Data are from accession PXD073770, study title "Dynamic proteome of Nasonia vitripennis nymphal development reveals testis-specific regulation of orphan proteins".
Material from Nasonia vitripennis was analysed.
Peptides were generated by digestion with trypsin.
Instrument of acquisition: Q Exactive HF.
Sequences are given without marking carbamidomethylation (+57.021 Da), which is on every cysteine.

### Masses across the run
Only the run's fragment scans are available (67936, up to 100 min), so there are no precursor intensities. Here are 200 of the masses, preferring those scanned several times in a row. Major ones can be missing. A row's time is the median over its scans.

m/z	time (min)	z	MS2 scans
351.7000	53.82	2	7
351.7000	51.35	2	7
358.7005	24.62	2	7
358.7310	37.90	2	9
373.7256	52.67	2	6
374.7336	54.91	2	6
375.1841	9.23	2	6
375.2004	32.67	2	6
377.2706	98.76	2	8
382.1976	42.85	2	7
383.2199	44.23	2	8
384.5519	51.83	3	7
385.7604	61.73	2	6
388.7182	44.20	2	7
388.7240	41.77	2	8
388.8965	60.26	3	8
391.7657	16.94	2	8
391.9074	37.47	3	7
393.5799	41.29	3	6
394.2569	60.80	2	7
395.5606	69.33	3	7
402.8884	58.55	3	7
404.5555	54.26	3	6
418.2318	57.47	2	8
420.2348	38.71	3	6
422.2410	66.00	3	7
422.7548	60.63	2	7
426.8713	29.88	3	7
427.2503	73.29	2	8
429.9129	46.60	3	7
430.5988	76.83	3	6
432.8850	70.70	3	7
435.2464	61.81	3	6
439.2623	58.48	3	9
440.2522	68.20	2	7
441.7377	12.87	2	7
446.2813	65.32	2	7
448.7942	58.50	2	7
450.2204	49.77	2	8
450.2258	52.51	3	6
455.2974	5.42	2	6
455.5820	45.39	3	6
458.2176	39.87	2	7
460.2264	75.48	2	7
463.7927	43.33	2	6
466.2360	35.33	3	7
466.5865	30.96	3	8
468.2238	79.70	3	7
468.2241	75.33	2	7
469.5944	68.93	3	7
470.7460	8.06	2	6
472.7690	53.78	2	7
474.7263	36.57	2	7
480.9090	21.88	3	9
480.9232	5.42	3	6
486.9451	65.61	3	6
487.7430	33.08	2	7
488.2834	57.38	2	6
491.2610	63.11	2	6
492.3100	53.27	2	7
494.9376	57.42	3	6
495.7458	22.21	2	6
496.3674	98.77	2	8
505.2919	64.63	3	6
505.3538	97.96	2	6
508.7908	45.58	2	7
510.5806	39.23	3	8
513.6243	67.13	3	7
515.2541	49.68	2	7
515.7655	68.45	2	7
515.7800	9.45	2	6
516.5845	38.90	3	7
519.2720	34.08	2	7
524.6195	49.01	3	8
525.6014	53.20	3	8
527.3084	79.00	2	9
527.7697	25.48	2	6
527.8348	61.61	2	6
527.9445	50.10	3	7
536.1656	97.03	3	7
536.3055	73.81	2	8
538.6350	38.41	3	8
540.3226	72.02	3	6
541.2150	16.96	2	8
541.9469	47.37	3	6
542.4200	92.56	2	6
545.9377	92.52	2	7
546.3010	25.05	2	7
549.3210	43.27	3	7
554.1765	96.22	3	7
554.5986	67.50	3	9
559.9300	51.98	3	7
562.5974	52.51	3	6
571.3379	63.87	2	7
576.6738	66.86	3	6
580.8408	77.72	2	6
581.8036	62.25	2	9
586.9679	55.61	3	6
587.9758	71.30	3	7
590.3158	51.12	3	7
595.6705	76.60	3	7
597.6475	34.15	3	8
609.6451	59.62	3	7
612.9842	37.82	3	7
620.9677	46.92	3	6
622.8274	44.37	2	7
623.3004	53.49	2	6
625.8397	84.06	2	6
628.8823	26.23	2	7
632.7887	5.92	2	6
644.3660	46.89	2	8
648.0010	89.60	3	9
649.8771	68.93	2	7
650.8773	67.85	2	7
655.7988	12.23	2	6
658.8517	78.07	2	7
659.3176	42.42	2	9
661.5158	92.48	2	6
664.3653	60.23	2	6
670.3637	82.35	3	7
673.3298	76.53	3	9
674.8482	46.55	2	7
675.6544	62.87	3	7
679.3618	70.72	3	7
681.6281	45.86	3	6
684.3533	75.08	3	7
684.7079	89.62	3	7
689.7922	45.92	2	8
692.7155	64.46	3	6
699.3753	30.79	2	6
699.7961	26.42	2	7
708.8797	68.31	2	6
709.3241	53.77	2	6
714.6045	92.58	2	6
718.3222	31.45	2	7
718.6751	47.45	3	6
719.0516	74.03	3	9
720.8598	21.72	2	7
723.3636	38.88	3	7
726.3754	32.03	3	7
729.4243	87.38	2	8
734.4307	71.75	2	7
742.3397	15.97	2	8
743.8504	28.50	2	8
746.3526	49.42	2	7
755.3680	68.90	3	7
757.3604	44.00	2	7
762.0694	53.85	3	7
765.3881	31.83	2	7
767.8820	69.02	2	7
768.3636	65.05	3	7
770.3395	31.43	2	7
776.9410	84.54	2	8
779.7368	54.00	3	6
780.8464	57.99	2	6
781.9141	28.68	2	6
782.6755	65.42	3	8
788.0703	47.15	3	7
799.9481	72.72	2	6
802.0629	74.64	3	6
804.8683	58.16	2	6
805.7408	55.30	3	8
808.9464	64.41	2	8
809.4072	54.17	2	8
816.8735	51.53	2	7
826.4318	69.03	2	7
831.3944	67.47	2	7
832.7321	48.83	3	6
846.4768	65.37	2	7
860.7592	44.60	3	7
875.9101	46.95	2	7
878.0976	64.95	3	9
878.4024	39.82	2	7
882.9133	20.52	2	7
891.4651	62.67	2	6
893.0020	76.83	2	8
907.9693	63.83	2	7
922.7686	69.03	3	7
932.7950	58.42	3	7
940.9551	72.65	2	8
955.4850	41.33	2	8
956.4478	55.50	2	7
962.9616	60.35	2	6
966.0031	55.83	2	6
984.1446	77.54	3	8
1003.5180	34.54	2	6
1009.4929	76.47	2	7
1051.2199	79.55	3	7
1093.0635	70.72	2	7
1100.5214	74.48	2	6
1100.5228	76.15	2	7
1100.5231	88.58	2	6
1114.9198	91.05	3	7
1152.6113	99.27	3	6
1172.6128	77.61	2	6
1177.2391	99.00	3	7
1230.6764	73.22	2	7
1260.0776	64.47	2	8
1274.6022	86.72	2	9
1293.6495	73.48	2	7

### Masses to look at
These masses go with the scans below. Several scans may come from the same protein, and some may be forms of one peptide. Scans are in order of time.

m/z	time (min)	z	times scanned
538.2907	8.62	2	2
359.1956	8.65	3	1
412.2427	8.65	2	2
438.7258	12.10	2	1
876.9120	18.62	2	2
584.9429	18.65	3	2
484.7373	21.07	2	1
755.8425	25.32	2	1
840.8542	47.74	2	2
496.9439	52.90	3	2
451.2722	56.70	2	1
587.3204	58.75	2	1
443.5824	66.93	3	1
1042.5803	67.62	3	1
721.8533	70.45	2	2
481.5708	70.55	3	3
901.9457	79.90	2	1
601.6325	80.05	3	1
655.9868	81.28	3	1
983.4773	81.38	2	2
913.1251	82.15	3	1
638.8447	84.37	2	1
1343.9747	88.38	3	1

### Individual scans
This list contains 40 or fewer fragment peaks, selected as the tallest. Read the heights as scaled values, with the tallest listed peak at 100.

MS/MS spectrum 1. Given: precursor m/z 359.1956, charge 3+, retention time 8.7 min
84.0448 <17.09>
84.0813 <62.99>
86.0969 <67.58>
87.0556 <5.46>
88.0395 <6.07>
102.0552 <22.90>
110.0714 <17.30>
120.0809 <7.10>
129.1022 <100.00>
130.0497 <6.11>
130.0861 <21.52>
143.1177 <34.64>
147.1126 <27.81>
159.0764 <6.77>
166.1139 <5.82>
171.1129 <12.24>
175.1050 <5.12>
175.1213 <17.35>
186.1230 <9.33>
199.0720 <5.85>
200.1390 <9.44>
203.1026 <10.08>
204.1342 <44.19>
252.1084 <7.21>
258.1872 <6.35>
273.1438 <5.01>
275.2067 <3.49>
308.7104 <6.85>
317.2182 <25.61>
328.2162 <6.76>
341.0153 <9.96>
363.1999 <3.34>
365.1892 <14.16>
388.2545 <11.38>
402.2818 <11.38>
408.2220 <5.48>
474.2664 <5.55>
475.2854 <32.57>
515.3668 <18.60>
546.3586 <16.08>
Ion assignments: 147.1126 (y1 +K), 204.1342 (y2 +G), 317.2182 (y3 +L), 388.2545 (y4 +A), 475.2854 (y5 +S), 200.1390 (b2 +AK), 129.1022 (y1-H2O), 130.0861 (y1-NH3), 186.1230 (y2-H2O), 84.0448 (Imm-E-H2O), 84.0813 (Imm-K-NH3), 86.0969 (Imm-L/I), 87.0556 (Imm-N), 102.0552 (Imm-E)
Top candidate: AKANSESALGK
Reliability: 0.99
From: Fructose-bisphosphate aldolase (100118253, A0A7M6UVM6)

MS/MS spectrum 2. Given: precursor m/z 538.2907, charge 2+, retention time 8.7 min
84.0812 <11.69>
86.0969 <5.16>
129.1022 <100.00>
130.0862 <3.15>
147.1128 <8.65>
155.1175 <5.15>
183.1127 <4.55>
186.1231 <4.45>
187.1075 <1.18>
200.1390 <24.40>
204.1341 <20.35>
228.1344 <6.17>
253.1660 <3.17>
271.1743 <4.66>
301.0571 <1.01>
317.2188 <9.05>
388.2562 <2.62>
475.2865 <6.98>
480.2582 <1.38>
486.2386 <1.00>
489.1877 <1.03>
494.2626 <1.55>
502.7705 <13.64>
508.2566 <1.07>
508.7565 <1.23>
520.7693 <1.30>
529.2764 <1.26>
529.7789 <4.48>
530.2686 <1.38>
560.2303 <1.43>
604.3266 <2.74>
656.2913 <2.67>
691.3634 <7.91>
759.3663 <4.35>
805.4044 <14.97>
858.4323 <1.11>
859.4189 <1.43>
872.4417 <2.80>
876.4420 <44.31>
Same neutral mass as scan 1, at another charge and at about the same time. Recurring here: that scan's b2, y1, y2, y3, y4 and y5.
Ion assignments: 147.1128 (y1 +K), 204.1341 (y2 +G), 317.2188 (y3 +L), 388.2562 (y4 +A), 475.2865 (y5 +S), 604.3266 (y6 +E), 691.3634 (y7 +S), 805.4044 (y8 +N), 876.4420 (y9 +A), 502.7705 (y10^2+ +K), 200.1390 (b2 +AK), 271.1743 (b3 +A), 759.3663 (b8), 872.4417 (b9 +L), 129.1022 (y1-H2O), 130.0862 (y1-NH3), 186.1231 (y2-H2O), 187.1075 (y2-NH3), 858.4323 (y9-H2O), 859.4189 (y9-NH3), 494.2626 (y10-NH3^2+), 183.1127 (b2-NH3), 253.1660 (b3-H2O), 529.2764 (precursor-H2O^2+), 529.7789 (precursor-NH3^2+), 84.0812 (Imm-K-NH3), 86.0969 (Imm-L/I)
Top candidate: AKANSESALGK
Reliability: 0.99
From: Fructose-bisphosphate aldolase (100118253, A0A7M6UVM6)

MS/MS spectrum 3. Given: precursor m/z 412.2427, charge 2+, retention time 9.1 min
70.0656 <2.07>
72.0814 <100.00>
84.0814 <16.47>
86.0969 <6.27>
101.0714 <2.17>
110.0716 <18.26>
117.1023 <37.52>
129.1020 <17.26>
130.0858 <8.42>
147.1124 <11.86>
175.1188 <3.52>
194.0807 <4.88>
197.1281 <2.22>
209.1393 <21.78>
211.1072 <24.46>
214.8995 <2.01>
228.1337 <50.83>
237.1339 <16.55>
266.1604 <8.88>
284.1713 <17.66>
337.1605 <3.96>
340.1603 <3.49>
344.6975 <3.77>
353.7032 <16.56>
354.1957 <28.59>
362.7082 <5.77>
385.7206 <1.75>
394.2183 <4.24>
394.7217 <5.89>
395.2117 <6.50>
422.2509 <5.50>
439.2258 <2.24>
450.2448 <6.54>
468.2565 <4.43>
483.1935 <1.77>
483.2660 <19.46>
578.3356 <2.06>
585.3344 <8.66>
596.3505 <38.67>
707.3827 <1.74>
Ion assignments: 147.1124 (y1 +K), 284.1713 (y2 +H), 483.2660 (y4 +AQ), 596.3505 (y5 +I), 362.7082 (y6^2+ +Q), 228.1337 (b2 +VQ), 129.1020 (y1-H2O), 130.0858 (y1-NH3), 266.1604 (y2-H2O), 394.2183 (y3-H2O), 707.3827 (y6-NH3), 354.1957 (y6-NH3^2+), 211.1072 (b2-NH3), 337.1605 (internal-AQH), 450.2448 (internal-IAQH), 72.0814 (Imm-V), 84.0814 (Imm-K-NH3), 86.0969 (Imm-L/I), 101.0714 (Imm-Q), 110.0716 (Imm-H)
Top candidate: VQIAQHK
Reliability: 0.99
From: RNA-binding protein cabeza (A0A7M7GBD5)

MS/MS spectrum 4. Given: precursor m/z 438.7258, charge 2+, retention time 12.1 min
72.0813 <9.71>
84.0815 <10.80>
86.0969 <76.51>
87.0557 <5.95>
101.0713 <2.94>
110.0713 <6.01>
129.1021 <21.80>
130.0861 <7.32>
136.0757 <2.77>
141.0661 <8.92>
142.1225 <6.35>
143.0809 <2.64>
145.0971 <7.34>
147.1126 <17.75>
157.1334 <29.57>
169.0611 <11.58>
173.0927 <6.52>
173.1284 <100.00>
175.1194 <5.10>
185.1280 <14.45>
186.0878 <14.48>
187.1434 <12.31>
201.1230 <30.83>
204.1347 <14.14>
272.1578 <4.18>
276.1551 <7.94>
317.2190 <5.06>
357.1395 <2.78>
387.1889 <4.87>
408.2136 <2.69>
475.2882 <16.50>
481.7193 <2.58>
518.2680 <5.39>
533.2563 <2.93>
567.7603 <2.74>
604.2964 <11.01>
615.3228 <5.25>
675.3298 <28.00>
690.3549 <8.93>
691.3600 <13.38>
Against scan 1, the neutral mass is about 199.13 Da lighter. Recurring here: that scan's y1, y2, y3 and y5.
Ion assignments: 147.1126 (y1 +K), 204.1347 (y2 +G), 317.2190 (y3 +L), 475.2882 (y5 +SA), 691.3600 (y7 +SE), 186.0878 (b2 +AN), 129.1021 (y1-H2O), 130.0861 (y1-NH3), 169.0611 (b2-NH3), 84.0815 (Imm-K-NH3), 86.0969 (Imm-L/I), 87.0557 (Imm-N)
Top candidate: ANSESALGK
Reliability: 0.99
From: Fructose-bisphosphate aldolase (100118253, A0A7M6UVM6)

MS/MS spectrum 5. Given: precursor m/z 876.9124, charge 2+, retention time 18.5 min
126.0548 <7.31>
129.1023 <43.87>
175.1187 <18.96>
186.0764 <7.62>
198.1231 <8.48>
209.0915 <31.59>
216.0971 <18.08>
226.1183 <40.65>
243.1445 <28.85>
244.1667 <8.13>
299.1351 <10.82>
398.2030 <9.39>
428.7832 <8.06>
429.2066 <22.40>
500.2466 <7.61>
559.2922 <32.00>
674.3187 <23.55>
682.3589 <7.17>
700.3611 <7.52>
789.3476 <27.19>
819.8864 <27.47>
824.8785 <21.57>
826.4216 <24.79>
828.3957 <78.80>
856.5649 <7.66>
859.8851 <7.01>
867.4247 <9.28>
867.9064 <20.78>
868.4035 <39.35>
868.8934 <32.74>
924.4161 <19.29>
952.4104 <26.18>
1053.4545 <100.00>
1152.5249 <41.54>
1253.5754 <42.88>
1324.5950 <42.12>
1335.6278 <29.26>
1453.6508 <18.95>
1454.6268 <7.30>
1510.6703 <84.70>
Ion assignments: 175.1187 (y1 +R), 559.2922 (y5), 674.3187 (y6 +D), 789.3476 (y7 +D), 952.4104 (y8 +Y), 1053.4545 (y9 +T), 1152.5249 (y10 +V), 1253.5754 (y11 +T), 1453.6508 (y13 +EA), 1510.6703 (y14 +G), 819.8864 (y15^2+ +K), 243.1445 (b2 +NK), 429.2066 (b4 +GE), 500.2466 (b5 +A), 700.3611 (b7 +TV), 226.1183 (b2-NH3), 867.9064 (precursor-H2O^2+), 868.4035 (precursor-NH3^2+)
Top candidate: NKGEATVTYDDQNAAR
Reliability: 0.99
From: RNA-binding protein cabeza (A0A7M7GBD5)

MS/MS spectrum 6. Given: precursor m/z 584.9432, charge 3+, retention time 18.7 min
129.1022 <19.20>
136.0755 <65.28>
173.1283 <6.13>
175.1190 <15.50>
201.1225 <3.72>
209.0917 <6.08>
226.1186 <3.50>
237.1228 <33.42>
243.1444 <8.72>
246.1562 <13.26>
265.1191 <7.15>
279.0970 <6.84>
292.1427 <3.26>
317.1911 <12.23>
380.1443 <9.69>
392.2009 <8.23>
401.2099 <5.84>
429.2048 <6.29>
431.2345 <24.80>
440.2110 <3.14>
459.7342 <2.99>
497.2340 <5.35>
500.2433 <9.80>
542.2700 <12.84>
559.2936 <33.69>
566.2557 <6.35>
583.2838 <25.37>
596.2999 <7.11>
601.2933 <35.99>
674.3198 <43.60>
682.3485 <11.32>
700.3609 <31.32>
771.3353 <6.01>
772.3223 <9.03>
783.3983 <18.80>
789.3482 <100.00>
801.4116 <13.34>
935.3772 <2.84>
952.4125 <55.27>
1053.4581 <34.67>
The same neutral mass as scan 5, at another charge and at about the same time. Shared peaks include scan 5's b5, b7, y1, y5, y6, y7, y8 and y9.
Ion assignments: 175.1190 (y1 +R), 246.1562 (y2 +A), 317.1911 (y3 +A), 431.2345 (y4 +N), 559.2936 (y5 +Q), 674.3198 (y6 +D), 789.3482 (y7 +D), 952.4125 (y8 +Y), 1053.4581 (y9 +T), 243.1444 (b2 +NK), 429.2048 (b4 +GE), 500.2433 (b5 +A), 601.2933 (b6 +T), 700.3609 (b7 +V), 801.4116 (b8 +T), 401.2099 (b8^2+), 542.2700 (y5-NH3), 771.3353 (y7-H2O), 772.3223 (y7-NH3), 935.3772 (y8-NH3), 226.1186 (b2-NH3), 583.2838 (b6-H2O), 292.1427 (b6-H2O^2+), 682.3485 (b7-H2O), 783.3983 (b8-H2O), 392.2009 (b8-H2O^2+), 173.1283 (internal-TV-CO), 201.1225 (internal-TV), 237.1228 (internal-TY-CO), 265.1191 (internal-TY), 279.0970 (internal-YD), 380.1443 (internal-TYD), 136.0755 (Imm-Y)
Top candidate: NKGEATVTYDDQNAAR
Reliability: 0.98
From: RNA-binding protein cabeza (A0A7M7GBD5)

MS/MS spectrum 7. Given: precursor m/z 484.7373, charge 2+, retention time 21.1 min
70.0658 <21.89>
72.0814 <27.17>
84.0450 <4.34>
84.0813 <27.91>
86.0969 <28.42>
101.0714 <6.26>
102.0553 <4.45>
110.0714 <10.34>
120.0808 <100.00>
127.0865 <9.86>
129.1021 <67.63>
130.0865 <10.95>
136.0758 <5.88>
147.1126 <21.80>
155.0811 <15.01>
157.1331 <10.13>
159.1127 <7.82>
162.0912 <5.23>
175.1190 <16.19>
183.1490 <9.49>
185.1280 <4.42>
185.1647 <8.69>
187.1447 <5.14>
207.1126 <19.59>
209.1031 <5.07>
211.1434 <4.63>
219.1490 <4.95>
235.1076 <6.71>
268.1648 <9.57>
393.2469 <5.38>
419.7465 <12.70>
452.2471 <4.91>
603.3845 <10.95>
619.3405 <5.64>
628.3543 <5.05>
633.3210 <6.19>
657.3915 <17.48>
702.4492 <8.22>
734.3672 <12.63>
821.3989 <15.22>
Ion assignments: 147.1126 (y1 +K), 619.3405 (y6), 734.3672 (y7 +D), 821.3989 (y8 +S), 235.1076 (b2 +FS), 129.1021 (y1-H2O), 130.0865 (y1-NH3), 207.1126 (a2), 84.0813 (Imm-K-NH3), 86.0969 (Imm-L/I), 120.0808 (Imm-F)
Top candidate: FSDNSSAIK
Reliability: 0.99
From: Phosphoribosylformylglycinamidine synthase (A0A7M7QV66)

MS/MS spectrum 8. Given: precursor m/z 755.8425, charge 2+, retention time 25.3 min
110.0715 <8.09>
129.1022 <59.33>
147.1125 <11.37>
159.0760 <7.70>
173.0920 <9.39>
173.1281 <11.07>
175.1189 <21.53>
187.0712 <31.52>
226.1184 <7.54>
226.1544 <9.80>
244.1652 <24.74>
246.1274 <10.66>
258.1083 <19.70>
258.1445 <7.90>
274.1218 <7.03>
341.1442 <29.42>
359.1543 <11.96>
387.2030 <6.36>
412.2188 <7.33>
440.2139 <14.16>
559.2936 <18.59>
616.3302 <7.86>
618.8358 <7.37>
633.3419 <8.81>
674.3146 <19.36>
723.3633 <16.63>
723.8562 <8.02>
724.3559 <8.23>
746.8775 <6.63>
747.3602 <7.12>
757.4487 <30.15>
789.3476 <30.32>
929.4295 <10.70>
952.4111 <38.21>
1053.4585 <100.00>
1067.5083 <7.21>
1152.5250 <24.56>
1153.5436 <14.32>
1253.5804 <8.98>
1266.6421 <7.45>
Against scan 6, this peptide measures about 242.14 Da lighter. The peaks in common include that scan's y1, y5, y6, y7, y8 and y9. Moved by the same mass: that scan's b4 to 187.0712 (b2 here), b5 to 258.1083 (b3 here), b6 to 359.1543 (b4 here).
Ion assignments: 175.1189 (y1 +R), 559.2936 (y5), 674.3146 (y6 +D), 789.3476 (y7 +D), 952.4111 (y8 +Y), 1053.4585 (y9 +T), 1152.5250 (y10 +V), 1253.5804 (y11 +T), 187.0712 (b2 +GE), 258.1083 (b3 +A), 359.1543 (b4 +T), 341.1442 (b4-H2O), 440.2139 (b5-H2O), 159.0760 (a2), 173.0920 (internal-AT)
Top candidate: GEATVTYDDQNAAR
Reliability: 0.99
From: RNA-binding protein cabeza (A0A7M7GBD5)

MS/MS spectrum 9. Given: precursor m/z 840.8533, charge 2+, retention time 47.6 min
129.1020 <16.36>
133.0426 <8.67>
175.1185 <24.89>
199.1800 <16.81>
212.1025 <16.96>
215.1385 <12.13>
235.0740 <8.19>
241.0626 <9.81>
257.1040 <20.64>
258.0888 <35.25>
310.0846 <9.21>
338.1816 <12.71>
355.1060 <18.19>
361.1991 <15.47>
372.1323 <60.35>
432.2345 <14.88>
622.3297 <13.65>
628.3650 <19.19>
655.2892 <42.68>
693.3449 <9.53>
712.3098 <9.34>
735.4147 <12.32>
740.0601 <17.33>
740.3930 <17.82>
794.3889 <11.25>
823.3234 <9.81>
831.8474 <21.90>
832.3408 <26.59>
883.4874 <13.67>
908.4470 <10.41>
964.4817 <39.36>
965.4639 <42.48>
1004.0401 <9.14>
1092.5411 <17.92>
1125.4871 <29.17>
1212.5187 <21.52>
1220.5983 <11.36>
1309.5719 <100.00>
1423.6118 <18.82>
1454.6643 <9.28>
Ion assignments: 175.1185 (y1 +R), 361.1991 (y2 +W), 432.2345 (y3 +A), 693.3449 (y5 +NF), 794.3889 (y6 +T), 965.4639 (y8 +GN), 1125.4871 (y9 +C), 1212.5187 (y10 +S), 1309.5719 (y11 +P), 655.2892 (y11^2+), 1423.6118 (y12 +N), 712.3098 (y12^2+), 258.0888 (b2 +CP), 372.1323 (b3 +N), 355.1060 (b3-NH3), 133.0426 (a1), 831.8474 (precursor-H2O^2+), 832.3408 (precursor-NH3^2+), 212.1025 (internal-PN)
Top candidate: CPNPSCGNTNFAWR
Reliability: 0.99
From: RNA-binding protein cabeza (A0A7M7GBD5)
Likely interfering peptide: IISM[Oxidation]QQGGDLGQVYR (2+, m/z 840.92): 338.1816 (y2), 622.3297 (y5), 735.4147 (y6), 964.4817 (y9), 1092.5411 (y10), 1220.5983 (y11), 1454.6643 (y13)

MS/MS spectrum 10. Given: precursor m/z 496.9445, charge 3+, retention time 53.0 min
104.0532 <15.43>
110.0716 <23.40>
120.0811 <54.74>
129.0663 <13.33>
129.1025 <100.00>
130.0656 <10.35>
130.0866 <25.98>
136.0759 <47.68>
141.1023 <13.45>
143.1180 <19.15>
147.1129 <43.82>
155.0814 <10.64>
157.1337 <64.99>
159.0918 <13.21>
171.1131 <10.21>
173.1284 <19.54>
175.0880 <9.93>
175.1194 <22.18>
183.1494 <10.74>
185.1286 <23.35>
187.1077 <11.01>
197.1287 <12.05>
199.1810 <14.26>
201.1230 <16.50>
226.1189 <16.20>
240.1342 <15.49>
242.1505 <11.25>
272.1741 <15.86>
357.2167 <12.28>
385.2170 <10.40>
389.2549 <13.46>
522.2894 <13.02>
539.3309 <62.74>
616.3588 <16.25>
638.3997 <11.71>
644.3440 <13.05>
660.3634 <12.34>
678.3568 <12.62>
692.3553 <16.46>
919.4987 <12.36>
Ion assignments: 147.1129 (y1 +K), 389.2549 (y4 +GGK), 678.3568 (y6 +AW[Dioxidation]), 919.4987 (y8 +LQ), 185.1286 (b2 +AL), 129.1025 (y1-H2O), 130.0866 (y1-NH3), 644.3440 (y12-NH3^2+), 157.1337 (a2), 159.0918 (Imm-W)
Top candidate: ALQASVLQAW[Dioxidation]GGKK
Reliability: 0.40
Other candidates: other (0.60)
From: Fructose-bisphosphate aldolase (100118253, A0A7M6UVM6), if the peptide is right

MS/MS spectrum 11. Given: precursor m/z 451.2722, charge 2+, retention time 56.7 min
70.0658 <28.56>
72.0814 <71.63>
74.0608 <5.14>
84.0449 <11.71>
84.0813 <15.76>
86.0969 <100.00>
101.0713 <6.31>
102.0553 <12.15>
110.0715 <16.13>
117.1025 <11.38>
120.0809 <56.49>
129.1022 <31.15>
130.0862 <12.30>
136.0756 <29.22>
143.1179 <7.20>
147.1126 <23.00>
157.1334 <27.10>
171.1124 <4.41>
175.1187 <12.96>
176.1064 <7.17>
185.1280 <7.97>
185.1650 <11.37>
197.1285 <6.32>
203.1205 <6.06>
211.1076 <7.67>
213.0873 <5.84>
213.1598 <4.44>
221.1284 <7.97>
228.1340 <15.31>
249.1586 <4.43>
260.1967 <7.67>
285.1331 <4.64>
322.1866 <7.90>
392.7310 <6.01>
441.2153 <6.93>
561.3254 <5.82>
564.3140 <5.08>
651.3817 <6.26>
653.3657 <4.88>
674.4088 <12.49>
Ion assignments: 147.1126 (y1 +K), 260.1967 (y2 +L), 561.3254 (y5 +SDV), 674.4088 (y6 +L), 228.1340 (b2 +VQ), 129.1022 (y1-H2O), 130.0862 (y1-NH3), 392.7310 (y7-H2O^2+), 211.1076 (b2-NH3), 185.1650 (internal-VL-CO), 213.1598 (internal-VL), 72.0814 (Imm-V), 84.0449 (Imm-Q-NH3), 84.0813 (Imm-K-NH3), 86.0969 (Imm-L/I), 101.0713 (Imm-Q)
Top candidate: VQLSDVLK
Reliability: 0.98
From: Uncharacterized protein (A0A7M7H9V9)

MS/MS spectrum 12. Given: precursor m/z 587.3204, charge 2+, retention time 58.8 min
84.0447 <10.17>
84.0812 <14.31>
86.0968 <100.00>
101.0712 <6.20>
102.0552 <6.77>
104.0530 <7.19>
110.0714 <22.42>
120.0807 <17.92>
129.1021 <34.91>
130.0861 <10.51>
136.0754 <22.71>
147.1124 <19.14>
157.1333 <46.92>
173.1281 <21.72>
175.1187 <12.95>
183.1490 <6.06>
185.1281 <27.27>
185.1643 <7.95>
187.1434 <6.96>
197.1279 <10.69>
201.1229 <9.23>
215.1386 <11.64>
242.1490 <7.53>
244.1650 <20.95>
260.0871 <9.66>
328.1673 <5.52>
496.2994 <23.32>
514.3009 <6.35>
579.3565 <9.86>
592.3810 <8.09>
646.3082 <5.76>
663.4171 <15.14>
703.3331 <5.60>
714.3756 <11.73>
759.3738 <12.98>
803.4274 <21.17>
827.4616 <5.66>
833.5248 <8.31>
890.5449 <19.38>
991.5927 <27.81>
Ion assignments: nothing assigned
Top candidate: none found

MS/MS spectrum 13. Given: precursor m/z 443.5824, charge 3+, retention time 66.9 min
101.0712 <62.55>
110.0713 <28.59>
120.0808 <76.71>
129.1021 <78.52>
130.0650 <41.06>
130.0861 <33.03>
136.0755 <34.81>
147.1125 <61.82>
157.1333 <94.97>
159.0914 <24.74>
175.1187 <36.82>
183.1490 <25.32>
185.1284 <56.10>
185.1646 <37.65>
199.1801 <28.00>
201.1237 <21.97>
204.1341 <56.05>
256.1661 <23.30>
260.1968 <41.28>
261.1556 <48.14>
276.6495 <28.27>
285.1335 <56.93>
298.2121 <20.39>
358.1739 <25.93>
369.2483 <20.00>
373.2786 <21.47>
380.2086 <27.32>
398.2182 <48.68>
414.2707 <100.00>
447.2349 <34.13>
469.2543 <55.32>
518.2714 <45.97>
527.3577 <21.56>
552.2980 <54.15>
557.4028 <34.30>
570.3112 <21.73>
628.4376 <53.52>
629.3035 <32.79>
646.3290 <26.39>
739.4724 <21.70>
Ion assignments: 147.1125 (y1 +K), 204.1341 (y2 +G), 261.1556 (y3 +G), 447.2349 (y4 +W), 518.2714 (y5 +A), 646.3290 (y6 +Q), 380.2086 (y7^2+ +L), 185.1284 (b2 +AL), 129.1021 (y1-H2O), 130.0861 (y1-NH3), 629.3035 (y6-NH3), 157.1333 (a2), 101.0712 (Imm-Q), 159.0914 (Imm-W)
Top candidate: ALQASVLQAWGGK
Reliability: 0.99
From: Fructose-bisphosphate aldolase (100118253, A0A7M6UVM6)
Likely interfering peptide: HFIATQAIALLK (3+, m/z 442.60): 260.1968 (y2), 285.1335 (b2), 373.2786 (y3), 398.2182 (b3), 469.2543 (b4), 557.4028 (y5), 628.4376 (y6)

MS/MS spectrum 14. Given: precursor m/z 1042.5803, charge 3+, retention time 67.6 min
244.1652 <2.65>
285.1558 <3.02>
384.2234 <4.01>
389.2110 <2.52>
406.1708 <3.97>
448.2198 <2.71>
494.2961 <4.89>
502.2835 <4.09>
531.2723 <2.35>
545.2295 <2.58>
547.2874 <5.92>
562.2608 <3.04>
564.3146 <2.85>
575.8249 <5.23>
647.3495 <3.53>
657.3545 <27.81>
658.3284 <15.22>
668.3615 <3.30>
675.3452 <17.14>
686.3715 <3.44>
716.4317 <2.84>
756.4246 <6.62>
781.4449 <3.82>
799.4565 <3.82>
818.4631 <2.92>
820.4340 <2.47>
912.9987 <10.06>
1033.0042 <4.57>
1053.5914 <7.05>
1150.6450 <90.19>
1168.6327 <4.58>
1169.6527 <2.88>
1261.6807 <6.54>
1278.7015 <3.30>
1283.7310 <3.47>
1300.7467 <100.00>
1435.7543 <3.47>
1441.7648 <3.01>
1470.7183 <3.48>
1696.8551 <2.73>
Ion assignments: nothing assigned
Top candidate: no confident match

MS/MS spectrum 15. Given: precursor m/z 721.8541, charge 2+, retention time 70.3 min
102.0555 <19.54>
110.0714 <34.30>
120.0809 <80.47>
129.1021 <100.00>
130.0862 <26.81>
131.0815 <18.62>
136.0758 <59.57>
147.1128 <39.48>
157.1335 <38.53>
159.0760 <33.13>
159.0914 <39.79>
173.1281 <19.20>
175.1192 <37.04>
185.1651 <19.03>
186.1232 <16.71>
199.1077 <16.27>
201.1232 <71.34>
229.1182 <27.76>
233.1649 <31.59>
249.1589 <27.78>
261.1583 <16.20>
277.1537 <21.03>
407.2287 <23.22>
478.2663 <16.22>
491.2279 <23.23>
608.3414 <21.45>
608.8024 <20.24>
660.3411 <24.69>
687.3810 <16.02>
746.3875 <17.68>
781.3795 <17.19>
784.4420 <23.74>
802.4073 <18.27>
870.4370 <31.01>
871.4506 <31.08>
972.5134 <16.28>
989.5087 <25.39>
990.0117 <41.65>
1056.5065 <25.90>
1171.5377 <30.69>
Ion assignments: 147.1128 (y1 +K), 608.3414 (y5), 870.4370 (y7 +FD), 1056.5065 (y8 +W), 1171.5377 (y9 +D), 159.0760 (b2 +SA), 129.1021 (y1-H2O), 130.0862 (y1-NH3), 277.1537 (y2-NH3), 131.0815 (a2), 102.0555 (Imm-E), 120.0809 (Imm-F), 159.0914 (Imm-W)
Top candidate: SAIDWFDGKEFK
Reliability: 0.99
From: RNA-binding protein cabeza (A0A7M7GBD5)

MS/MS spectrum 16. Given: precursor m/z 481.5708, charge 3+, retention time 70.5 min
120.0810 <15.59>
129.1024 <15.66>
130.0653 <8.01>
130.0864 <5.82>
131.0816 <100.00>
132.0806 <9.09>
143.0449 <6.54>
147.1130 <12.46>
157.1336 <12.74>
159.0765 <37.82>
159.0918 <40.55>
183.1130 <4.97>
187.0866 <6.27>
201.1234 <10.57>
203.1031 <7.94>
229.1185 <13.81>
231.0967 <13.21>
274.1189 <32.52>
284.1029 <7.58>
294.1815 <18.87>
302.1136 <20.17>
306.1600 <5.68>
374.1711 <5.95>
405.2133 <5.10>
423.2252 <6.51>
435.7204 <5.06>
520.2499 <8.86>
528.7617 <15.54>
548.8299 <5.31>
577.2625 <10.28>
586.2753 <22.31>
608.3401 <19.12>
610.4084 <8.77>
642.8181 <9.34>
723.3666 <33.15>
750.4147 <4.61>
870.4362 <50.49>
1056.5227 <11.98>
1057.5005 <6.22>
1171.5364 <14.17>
The same neutral mass as scan 15, in a different charge state and at about the same time. Recurring here: that scan's b2, y1, y5, y7, y8 and y9.
Ion assignments: 147.1130 (y1 +K), 294.1815 (y2 +F), 423.2252 (y3 +E), 608.3401 (y5 +GK), 723.3666 (y6 +D), 870.4362 (y7 +F), 435.7204 (y7^2+), 1056.5227 (y8 +W), 528.7617 (y8^2+), 1171.5364 (y9 +D), 586.2753 (y9^2+), 642.8181 (y10^2+ +I), 159.0765 (b2 +SA), 129.1024 (y1-H2O), 130.0864 (y1-NH3), 405.2133 (y3-H2O), 520.2499 (y8-NH3^2+), 131.0816 (a2), 201.1234 (internal-ID-CO), 229.1185 (internal-ID), 274.1189 (internal-DW-CO), 302.1136 (internal-DW), 120.0810 (Imm-F), 159.0918 (Imm-W)
Top candidate: SAIDWFDGKEFK
Reliability: 0.99
From: RNA-binding protein cabeza (A0A7M7GBD5)

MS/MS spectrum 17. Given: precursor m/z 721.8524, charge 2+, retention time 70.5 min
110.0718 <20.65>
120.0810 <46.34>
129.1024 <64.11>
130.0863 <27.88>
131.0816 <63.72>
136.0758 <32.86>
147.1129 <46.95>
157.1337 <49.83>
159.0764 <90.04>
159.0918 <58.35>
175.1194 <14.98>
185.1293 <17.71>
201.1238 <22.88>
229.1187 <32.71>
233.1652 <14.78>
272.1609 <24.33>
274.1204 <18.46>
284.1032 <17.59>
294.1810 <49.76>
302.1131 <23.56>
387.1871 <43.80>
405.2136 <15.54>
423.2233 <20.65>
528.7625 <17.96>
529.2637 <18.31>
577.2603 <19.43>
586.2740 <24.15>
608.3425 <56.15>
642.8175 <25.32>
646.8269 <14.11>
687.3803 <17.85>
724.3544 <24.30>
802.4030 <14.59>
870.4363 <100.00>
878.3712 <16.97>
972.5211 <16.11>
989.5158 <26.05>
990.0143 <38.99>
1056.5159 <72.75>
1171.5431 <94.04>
The same neutral mass as scan 16, in a different charge state and at about the same time. Shared peaks include that scan's y3, y5, y7, y8, y8^2+, y9, y9^2+ and y10^2+.
Ion assignments: 147.1129 (y1 +K), 294.1810 (y2 +F), 423.2233 (y3 +E), 608.3425 (y5 +GK), 870.4363 (y7 +FD), 1056.5159 (y8 +W), 528.7625 (y8^2+), 1171.5431 (y9 +D), 586.2740 (y9^2+), 642.8175 (y10^2+ +I), 159.0764 (b2 +SA), 272.1609 (b3 +I), 387.1871 (b4 +D), 129.1024 (y1-H2O), 130.0863 (y1-NH3), 405.2136 (y3-H2O), 131.0816 (a2), 157.1337 (internal-AI-CO), 185.1293 (internal-AI), 201.1238 (internal-ID-CO), 229.1187 (internal-ID), 274.1204 (internal-DW-CO), 302.1131 (internal-DW), 120.0810 (Imm-F), 159.0918 (Imm-W), 529.2637 (y8^2+ isotope)
Top candidate: SAIDWFDGKEFK
Reliability: 0.99
From: RNA-binding protein cabeza (A0A7M7GBD5)

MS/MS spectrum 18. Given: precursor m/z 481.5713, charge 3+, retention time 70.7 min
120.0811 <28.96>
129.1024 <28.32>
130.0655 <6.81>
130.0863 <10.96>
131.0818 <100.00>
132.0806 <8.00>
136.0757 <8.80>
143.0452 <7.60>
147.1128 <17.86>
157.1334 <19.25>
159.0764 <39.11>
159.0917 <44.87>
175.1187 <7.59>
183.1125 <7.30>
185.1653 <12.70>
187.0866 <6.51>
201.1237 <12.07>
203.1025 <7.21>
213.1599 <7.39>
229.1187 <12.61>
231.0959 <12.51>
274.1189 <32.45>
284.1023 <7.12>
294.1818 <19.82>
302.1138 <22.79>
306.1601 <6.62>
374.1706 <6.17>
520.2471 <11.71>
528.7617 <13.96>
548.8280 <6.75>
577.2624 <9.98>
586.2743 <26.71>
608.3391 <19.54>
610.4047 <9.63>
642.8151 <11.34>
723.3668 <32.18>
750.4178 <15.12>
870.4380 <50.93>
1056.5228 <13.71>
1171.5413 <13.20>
The same precursor as scan 16 and at about the same time. Recurring here: that scan's y5, y6, y7, y8, y8^2+, y9, y9^2+ and y10^2+.
Ion assignments: 147.1128 (y1 +K), 294.1818 (y2 +F), 608.3391 (y5 +GKE), 723.3668 (y6 +D), 870.4380 (y7 +F), 1056.5228 (y8 +W), 528.7617 (y8^2+), 1171.5413 (y9 +D), 586.2743 (y9^2+), 642.8151 (y10^2+ +I), 159.0764 (b2 +SA), 129.1024 (y1-H2O), 130.0863 (y1-NH3), 520.2471 (y8-NH3^2+), 131.0818 (a2), 201.1237 (internal-ID-CO), 229.1187 (internal-ID), 274.1189 (internal-DW-CO), 302.1138 (internal-DW), 120.0811 (Imm-F), 159.0917 (Imm-W)
Top candidate: SAIDWFDGKEFK
Reliability: 0.99
From: RNA-binding protein cabeza (A0A7M7GBD5)

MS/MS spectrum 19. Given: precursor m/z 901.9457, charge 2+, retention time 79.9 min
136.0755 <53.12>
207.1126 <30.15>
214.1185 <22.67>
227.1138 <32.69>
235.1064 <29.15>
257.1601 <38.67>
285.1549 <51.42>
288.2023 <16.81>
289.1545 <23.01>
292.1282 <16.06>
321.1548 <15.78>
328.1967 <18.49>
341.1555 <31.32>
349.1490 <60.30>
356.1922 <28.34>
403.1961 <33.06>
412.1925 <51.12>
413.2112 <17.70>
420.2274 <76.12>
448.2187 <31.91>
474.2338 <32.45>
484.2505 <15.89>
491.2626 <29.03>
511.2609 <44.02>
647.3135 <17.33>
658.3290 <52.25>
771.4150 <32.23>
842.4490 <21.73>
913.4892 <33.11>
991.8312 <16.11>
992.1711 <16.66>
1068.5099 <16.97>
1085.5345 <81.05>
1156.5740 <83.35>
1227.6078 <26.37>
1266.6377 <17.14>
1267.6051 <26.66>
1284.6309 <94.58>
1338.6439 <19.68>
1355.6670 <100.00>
Ion assignments: 227.1138 (y2 +HA), 341.1555 (y3 +N), 412.1925 (y4 +A), 511.2609 (y5 +V), 658.3290 (y6 +F), 771.4150 (y7 +L), 842.4490 (y8 +A), 913.4892 (y9 +A), 1085.5345 (y11 +GD), 1156.5740 (y12 +A), 1227.6078 (y13 +A), 1284.6309 (y14 +G), 1355.6670 (y15 +A), 235.1064 (b2 +YA), 292.1282 (b3 +G), 349.1490 (b4 +G), 448.2187 (b5 +V), 647.3135 (b8 +AGA), 1068.5099 (y11-NH3), 1267.6051 (y14-NH3), 1338.6439 (y15-NH3), 207.1126 (a2), 321.1548 (a4), 214.1185 (internal-GGV), 285.1549 (internal-VAN), 136.0755 (Imm-Y)
Top candidate: YAGGVAGAAGDAALFVANHA
Reliability: 0.99
From: Fructose-bisphosphate aldolase (100118253, A0A7M6UVM6)

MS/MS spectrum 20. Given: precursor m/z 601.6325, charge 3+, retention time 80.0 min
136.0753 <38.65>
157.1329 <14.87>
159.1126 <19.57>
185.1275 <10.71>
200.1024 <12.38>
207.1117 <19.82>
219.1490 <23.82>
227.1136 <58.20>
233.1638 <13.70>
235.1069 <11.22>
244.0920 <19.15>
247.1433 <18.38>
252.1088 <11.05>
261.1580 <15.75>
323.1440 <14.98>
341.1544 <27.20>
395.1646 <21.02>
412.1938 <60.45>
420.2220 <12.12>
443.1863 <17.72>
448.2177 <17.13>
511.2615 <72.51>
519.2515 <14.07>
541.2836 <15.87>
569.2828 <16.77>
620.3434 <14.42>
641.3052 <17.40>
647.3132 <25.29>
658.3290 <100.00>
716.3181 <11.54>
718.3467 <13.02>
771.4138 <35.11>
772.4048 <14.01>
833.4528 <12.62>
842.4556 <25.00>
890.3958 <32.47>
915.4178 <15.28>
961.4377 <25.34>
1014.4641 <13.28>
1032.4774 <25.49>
The same neutral mass as scan 19, at another charge and at about the same time. Recurring here: scan 19's b8, y2, y3, y4, y5, y6, y7 and y8.
Ion assignments: 227.1136 (y2 +HA), 341.1544 (y3 +N), 412.1938 (y4 +A), 511.2615 (y5 +V), 658.3290 (y6 +F), 771.4138 (y7 +L), 842.4556 (y8 +A), 235.1069 (b2 +YA), 448.2177 (b5 +GGV), 519.2515 (b6 +A), 647.3132 (b8 +GA), 718.3467 (b9 +A), 890.3958 (b11 +GD), 961.4377 (b12 +A), 1032.4774 (b13 +A), 323.1440 (y3-H2O), 395.1646 (y4-NH3), 641.3052 (y6-NH3), 1014.4641 (b13-H2O), 207.1117 (a2), 420.2220 (a5), 157.1329 (internal-AL-CO), 185.1275 (internal-AL), 200.1024 (internal-AGA), 219.1490 (internal-FV-CO), 233.1638 (internal-LF-CO), 244.0920 (internal-AGD), 247.1433 (internal-FV), 252.1088 (internal-NH), 261.1580 (internal-LF), 136.0753 (Imm-Y)
Top candidate: YAGGVAGAAGDAALFVANHA
Reliability: 0.99
From: Fructose-bisphosphate aldolase (100118253, A0A7M6UVM6)

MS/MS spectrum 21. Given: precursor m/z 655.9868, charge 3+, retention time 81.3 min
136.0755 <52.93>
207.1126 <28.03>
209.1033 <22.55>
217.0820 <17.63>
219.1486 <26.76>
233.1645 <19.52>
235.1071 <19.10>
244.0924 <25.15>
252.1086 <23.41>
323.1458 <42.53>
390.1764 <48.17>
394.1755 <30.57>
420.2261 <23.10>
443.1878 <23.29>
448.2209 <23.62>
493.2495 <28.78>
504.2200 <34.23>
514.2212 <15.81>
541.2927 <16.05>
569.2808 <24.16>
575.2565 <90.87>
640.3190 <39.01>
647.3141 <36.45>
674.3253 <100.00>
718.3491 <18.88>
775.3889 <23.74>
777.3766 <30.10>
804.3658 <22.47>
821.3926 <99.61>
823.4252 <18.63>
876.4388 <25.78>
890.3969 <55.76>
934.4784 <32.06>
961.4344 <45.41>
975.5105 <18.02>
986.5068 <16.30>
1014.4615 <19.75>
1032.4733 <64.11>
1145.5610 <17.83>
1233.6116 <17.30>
Compared with scan 19, the neutral mass is about 163.06 Da heavier. Recurring here: that scan's b2, b5 and b8. Moved by the same mass: that scan's y2 to 390.1764 (y3 here), y3 to 504.2200 (y4 here), y4 to 575.2565 (y5 here), y5 to 674.3253 (y6 here), y6 to 821.3926 (y7 here).
Ion assignments: 390.1764 (y3 +HAY), 504.2200 (y4 +N), 575.2565 (y5 +A), 674.3253 (y6 +V), 821.3926 (y7 +F), 934.4784 (y8 +L), 235.1071 (b2 +YA), 448.2209 (b5 +GGV), 647.3141 (b8 +AGA), 718.3491 (b9 +A), 890.3969 (b11 +GD), 961.4344 (b12 +A), 1032.4733 (b13 +A), 1145.5610 (b14 +L), 804.3658 (y7-NH3), 1014.4615 (b13-H2O), 207.1126 (a2), 420.2261 (a5), 209.1033 (internal-HA), 244.0924 (internal-AGD), 252.1086 (internal-NH), 323.1458 (internal-ANH), 136.0755 (Imm-Y)
Top candidate: YAGGVAGAAGDAALFVANHAY
Reliability: 0.99
From: Fructose-bisphosphate aldolase (100118253, A0A7M6UVM6)

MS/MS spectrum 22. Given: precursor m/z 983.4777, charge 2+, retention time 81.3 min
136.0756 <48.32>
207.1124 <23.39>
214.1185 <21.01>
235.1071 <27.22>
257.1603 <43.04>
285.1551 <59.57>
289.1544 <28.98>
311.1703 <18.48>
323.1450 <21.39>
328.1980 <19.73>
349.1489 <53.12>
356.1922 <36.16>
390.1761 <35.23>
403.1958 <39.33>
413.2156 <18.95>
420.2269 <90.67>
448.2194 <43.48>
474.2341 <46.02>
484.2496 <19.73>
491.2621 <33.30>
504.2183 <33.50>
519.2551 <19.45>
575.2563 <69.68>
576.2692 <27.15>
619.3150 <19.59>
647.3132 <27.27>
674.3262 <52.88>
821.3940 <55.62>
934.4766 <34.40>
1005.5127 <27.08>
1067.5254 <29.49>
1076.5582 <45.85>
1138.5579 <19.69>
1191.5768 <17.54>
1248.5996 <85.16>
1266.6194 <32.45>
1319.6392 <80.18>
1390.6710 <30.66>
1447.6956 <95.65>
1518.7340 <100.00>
Same neutral mass as scan 21, at another charge and at about the same time. Shared peaks include that scan's b5, b8, y3, y4, y5, y6, y7 and y8.
Ion assignments: 390.1761 (y3 +HAY), 504.2183 (y4 +N), 575.2563 (y5 +A), 674.3262 (y6 +V), 821.3940 (y7 +F), 934.4766 (y8 +L), 1005.5127 (y9 +A), 1076.5582 (y10 +A), 1191.5768 (y11 +D), 1248.5996 (y12 +G), 1319.6392 (y13 +A), 1390.6710 (y14 +A), 1447.6956 (y15 +G), 1518.7340 (y16 +A), 235.1071 (b2 +YA), 349.1489 (b4 +GG), 448.2194 (b5 +V), 519.2551 (b6 +A), 647.3132 (b8 +GA), 207.1124 (a2), 420.2269 (a5), 491.2621 (a6), 619.3150 (a8), 214.1185 (internal-GGV), 285.1551 (internal-VAN), 323.1450 (internal-ANH), 136.0756 (Imm-Y)
Top candidate: YAGGVAGAAGDAALFVANHAY
Reliability: 0.99
From: Fructose-bisphosphate aldolase (100118253, A0A7M6UVM6)

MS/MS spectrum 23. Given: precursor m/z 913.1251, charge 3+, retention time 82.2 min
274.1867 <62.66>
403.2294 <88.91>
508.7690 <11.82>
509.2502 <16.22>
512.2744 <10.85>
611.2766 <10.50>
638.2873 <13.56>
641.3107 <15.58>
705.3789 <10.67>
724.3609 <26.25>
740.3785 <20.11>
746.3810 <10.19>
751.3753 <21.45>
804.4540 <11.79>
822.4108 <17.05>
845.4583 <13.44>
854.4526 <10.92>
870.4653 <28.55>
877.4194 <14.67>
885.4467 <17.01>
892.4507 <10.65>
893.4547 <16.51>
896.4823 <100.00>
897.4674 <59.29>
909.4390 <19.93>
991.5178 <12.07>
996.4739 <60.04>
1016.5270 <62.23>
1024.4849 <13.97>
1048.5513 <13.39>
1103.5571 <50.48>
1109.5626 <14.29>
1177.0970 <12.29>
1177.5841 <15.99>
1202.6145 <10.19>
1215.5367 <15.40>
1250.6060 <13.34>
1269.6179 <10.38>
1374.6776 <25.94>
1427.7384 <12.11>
Ion assignments: 705.3789 (y7), 804.4540 (y8 +V), 1016.5270 (y10 +PD), 508.7690 (y10^2+), 1103.5571 (y11 +S), 1202.6145 (y12 +V), 1374.6776 (y14 +GD), 746.3810 (b8), 845.4583 (b9 +V), 1250.6060 (b12 +YNQ)
Top candidate: LGGTAFAQVYNQLGDVSPDVESASAIK
Reliability: 0.90
From: Phosphoribosylformylglycinamidine synthase (A0A7M7QV66)

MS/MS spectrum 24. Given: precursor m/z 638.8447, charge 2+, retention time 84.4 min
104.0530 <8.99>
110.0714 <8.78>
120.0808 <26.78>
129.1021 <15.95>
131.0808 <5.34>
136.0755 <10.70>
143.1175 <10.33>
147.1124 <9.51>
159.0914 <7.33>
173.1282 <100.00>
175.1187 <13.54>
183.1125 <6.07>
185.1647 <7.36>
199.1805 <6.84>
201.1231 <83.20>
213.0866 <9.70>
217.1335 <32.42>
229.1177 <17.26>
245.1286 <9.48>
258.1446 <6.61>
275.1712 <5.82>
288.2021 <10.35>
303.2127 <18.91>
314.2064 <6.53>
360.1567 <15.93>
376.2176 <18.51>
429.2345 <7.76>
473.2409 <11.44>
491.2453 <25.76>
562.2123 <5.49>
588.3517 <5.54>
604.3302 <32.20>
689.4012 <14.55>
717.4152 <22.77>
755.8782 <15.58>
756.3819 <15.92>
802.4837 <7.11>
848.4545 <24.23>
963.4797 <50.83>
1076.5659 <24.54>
Ion assignments: 147.1124 (y1 +K), 275.1712 (y2 +Q), 376.2176 (y3 +T), 491.2453 (y4 +D), 604.3302 (y5 +I), 717.4152 (y6 +I), 848.4545 (y7 +M), 963.4797 (y8 +D), 1076.5659 (y9 +I), 201.1231 (b2 +SL), 314.2064 (b3 +I), 429.2345 (b4 +D), 129.1021 (y1-H2O), 258.1446 (y2-NH3), 183.1125 (b2-H2O), 173.1282 (a2), 229.1177 (internal-ID), 360.1567 (internal-IDM), 473.2409 (internal-LIDM), 104.0530 (Imm-M)
Top candidate: SLIDMIIDTQK
Reliability: 0.99
From: Phosphoribosylformylglycinamidine synthase (A0A7M7QV66)

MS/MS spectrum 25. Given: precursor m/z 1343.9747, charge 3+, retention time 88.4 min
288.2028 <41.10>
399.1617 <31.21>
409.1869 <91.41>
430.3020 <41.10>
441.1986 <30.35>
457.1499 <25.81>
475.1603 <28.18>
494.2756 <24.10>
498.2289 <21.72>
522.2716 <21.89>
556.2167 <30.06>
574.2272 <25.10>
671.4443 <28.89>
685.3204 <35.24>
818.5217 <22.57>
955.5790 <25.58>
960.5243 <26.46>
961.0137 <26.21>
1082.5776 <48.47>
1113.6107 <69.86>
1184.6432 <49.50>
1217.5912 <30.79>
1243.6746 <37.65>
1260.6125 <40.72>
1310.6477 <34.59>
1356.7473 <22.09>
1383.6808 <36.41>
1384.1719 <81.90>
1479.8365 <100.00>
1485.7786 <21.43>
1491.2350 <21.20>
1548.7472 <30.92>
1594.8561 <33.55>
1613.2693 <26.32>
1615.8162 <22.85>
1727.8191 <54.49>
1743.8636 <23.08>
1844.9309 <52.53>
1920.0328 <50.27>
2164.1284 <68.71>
Ion assignments: 430.3020 (y4), 671.4443 (y7 +GAI), 818.5217 (y8 +F), 955.5790 (y9 +H), 1243.6746 (y11 +CQ), 1356.7473 (y12 +I), 1485.7786 (y13 +E), 1743.8636 (y15 +EE), 1844.9309 (y16 +T), 1260.6125 (y23^2+), 1383.6808 (y25^2+ +FV), 475.1603 (b6), 574.2272 (b7 +V), 457.1499 (b6-H2O), 556.2167 (b7-H2O), 1384.1719 (y25^2+ isotope)
Top candidate: GGGDGMVTQEDTIFVSGMDATITEEEICQHFGAIGLIK selected as M+3
Reliability: 0.70
Other candidates: GGGDGMVTQ[Deamidated]EDTIFVSGMDATITEEEICQHFGAIGLIK selected as M+2 (0.15); other (0.15)
A deamidated peptide is hard to tell from a heavier isotope of the unmodified one.
From: RNA-binding protein cabeza (A0A7M7GBD5)

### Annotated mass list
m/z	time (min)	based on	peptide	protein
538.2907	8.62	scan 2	AKANSESALGK	Fructose-bisphosphate aldolase (A0A7M6UVM6)
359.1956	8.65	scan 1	AKANSESALGK	Fructose-bisphosphate aldolase (A0A7M6UVM6)
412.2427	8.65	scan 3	VQIAQHK	RNA-binding protein cabeza (A0A7M7GBD5)
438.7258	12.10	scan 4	ANSESALGK	Fructose-bisphosphate aldolase (A0A7M6UVM6)
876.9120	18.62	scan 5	NKGEATVTYDDQNAAR	RNA-binding protein cabeza (A0A7M7GBD5)
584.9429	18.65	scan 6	NKGEATVTYDDQNAAR	RNA-binding protein cabeza (A0A7M7GBD5)
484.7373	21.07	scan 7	FSDNSSAIK	Phosphoribosylformylglycinamidine synthase (A0A7M7QV66)
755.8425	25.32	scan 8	GEATVTYDDQNAAR	RNA-binding protein cabeza (A0A7M7GBD5)
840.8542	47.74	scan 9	CPNPSCGNTNFAWR	RNA-binding protein cabeza (A0A7M7GBD5)
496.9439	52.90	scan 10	ALQASVLQAW[Dioxidation]GGKK (only a guess)	Fructose-bisphosphate aldolase (A0A7M6UVM6), if the peptide is right
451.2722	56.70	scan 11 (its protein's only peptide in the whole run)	VQLSDVLK	Uncharacterized protein (A0A7M7H9V9) (rests on one peptide)
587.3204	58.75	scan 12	not assigned	-
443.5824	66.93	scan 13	ALQASVLQAWGGK	Fructose-bisphosphate aldolase (A0A7M6UVM6)
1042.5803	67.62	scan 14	not assigned	-
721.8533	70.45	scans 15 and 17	SAIDWFDGKEFK	RNA-binding protein cabeza (A0A7M7GBD5)
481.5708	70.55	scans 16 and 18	SAIDWFDGKEFK	RNA-binding protein cabeza (A0A7M7GBD5)
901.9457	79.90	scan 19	YAGGVAGAAGDAALFVANHA	Fructose-bisphosphate aldolase (A0A7M6UVM6)
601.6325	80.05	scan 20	YAGGVAGAAGDAALFVANHA	Fructose-bisphosphate aldolase (A0A7M6UVM6)
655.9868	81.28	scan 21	YAGGVAGAAGDAALFVANHAY	Fructose-bisphosphate aldolase (A0A7M6UVM6)
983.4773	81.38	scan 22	YAGGVAGAAGDAALFVANHAY	Fructose-bisphosphate aldolase (A0A7M6UVM6)
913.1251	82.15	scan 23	LGGTAFAQVYNQLGDVSPDVESASAIK	Phosphoribosylformylglycinamidine synthase (A0A7M7QV66)
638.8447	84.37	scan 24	SLIDMIIDTQK	Phosphoribosylformylglycinamidine synthase (A0A7M7QV66)
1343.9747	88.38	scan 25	GGGDGMVTQEDTIFVSGMDATITEEEICQHFGAIGLIK selected as M+3 (uncertain)	RNA-binding protein cabeza (A0A7M7GBD5)

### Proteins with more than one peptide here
- Scans 1, 2, 4, 13, 19, 20, 21 and 22: 5 peptides of Fructose-bisphosphate aldolase (100118253, A0A7M6UVM6). These scans cover residues 307-319 and 334-365 of its 365 residues. Scan 10 may belong here too.
- Scans 3, 5, 6, 8, 9, 15, 16, 17, 18 and 25: 6 peptides of RNA-binding protein cabeza (A0A7M7GBD5). These scans cover residues 182-219, 240-267, 273-279 and 373-386 of its 481 residues.
- Scans 7, 23 and 24: 3 peptides of Phosphoribosylformylglycinamidine synthase (A0A7M7QV66). These scans cover residues 243-253, 263-271 and 863-889 of its 1324 residues.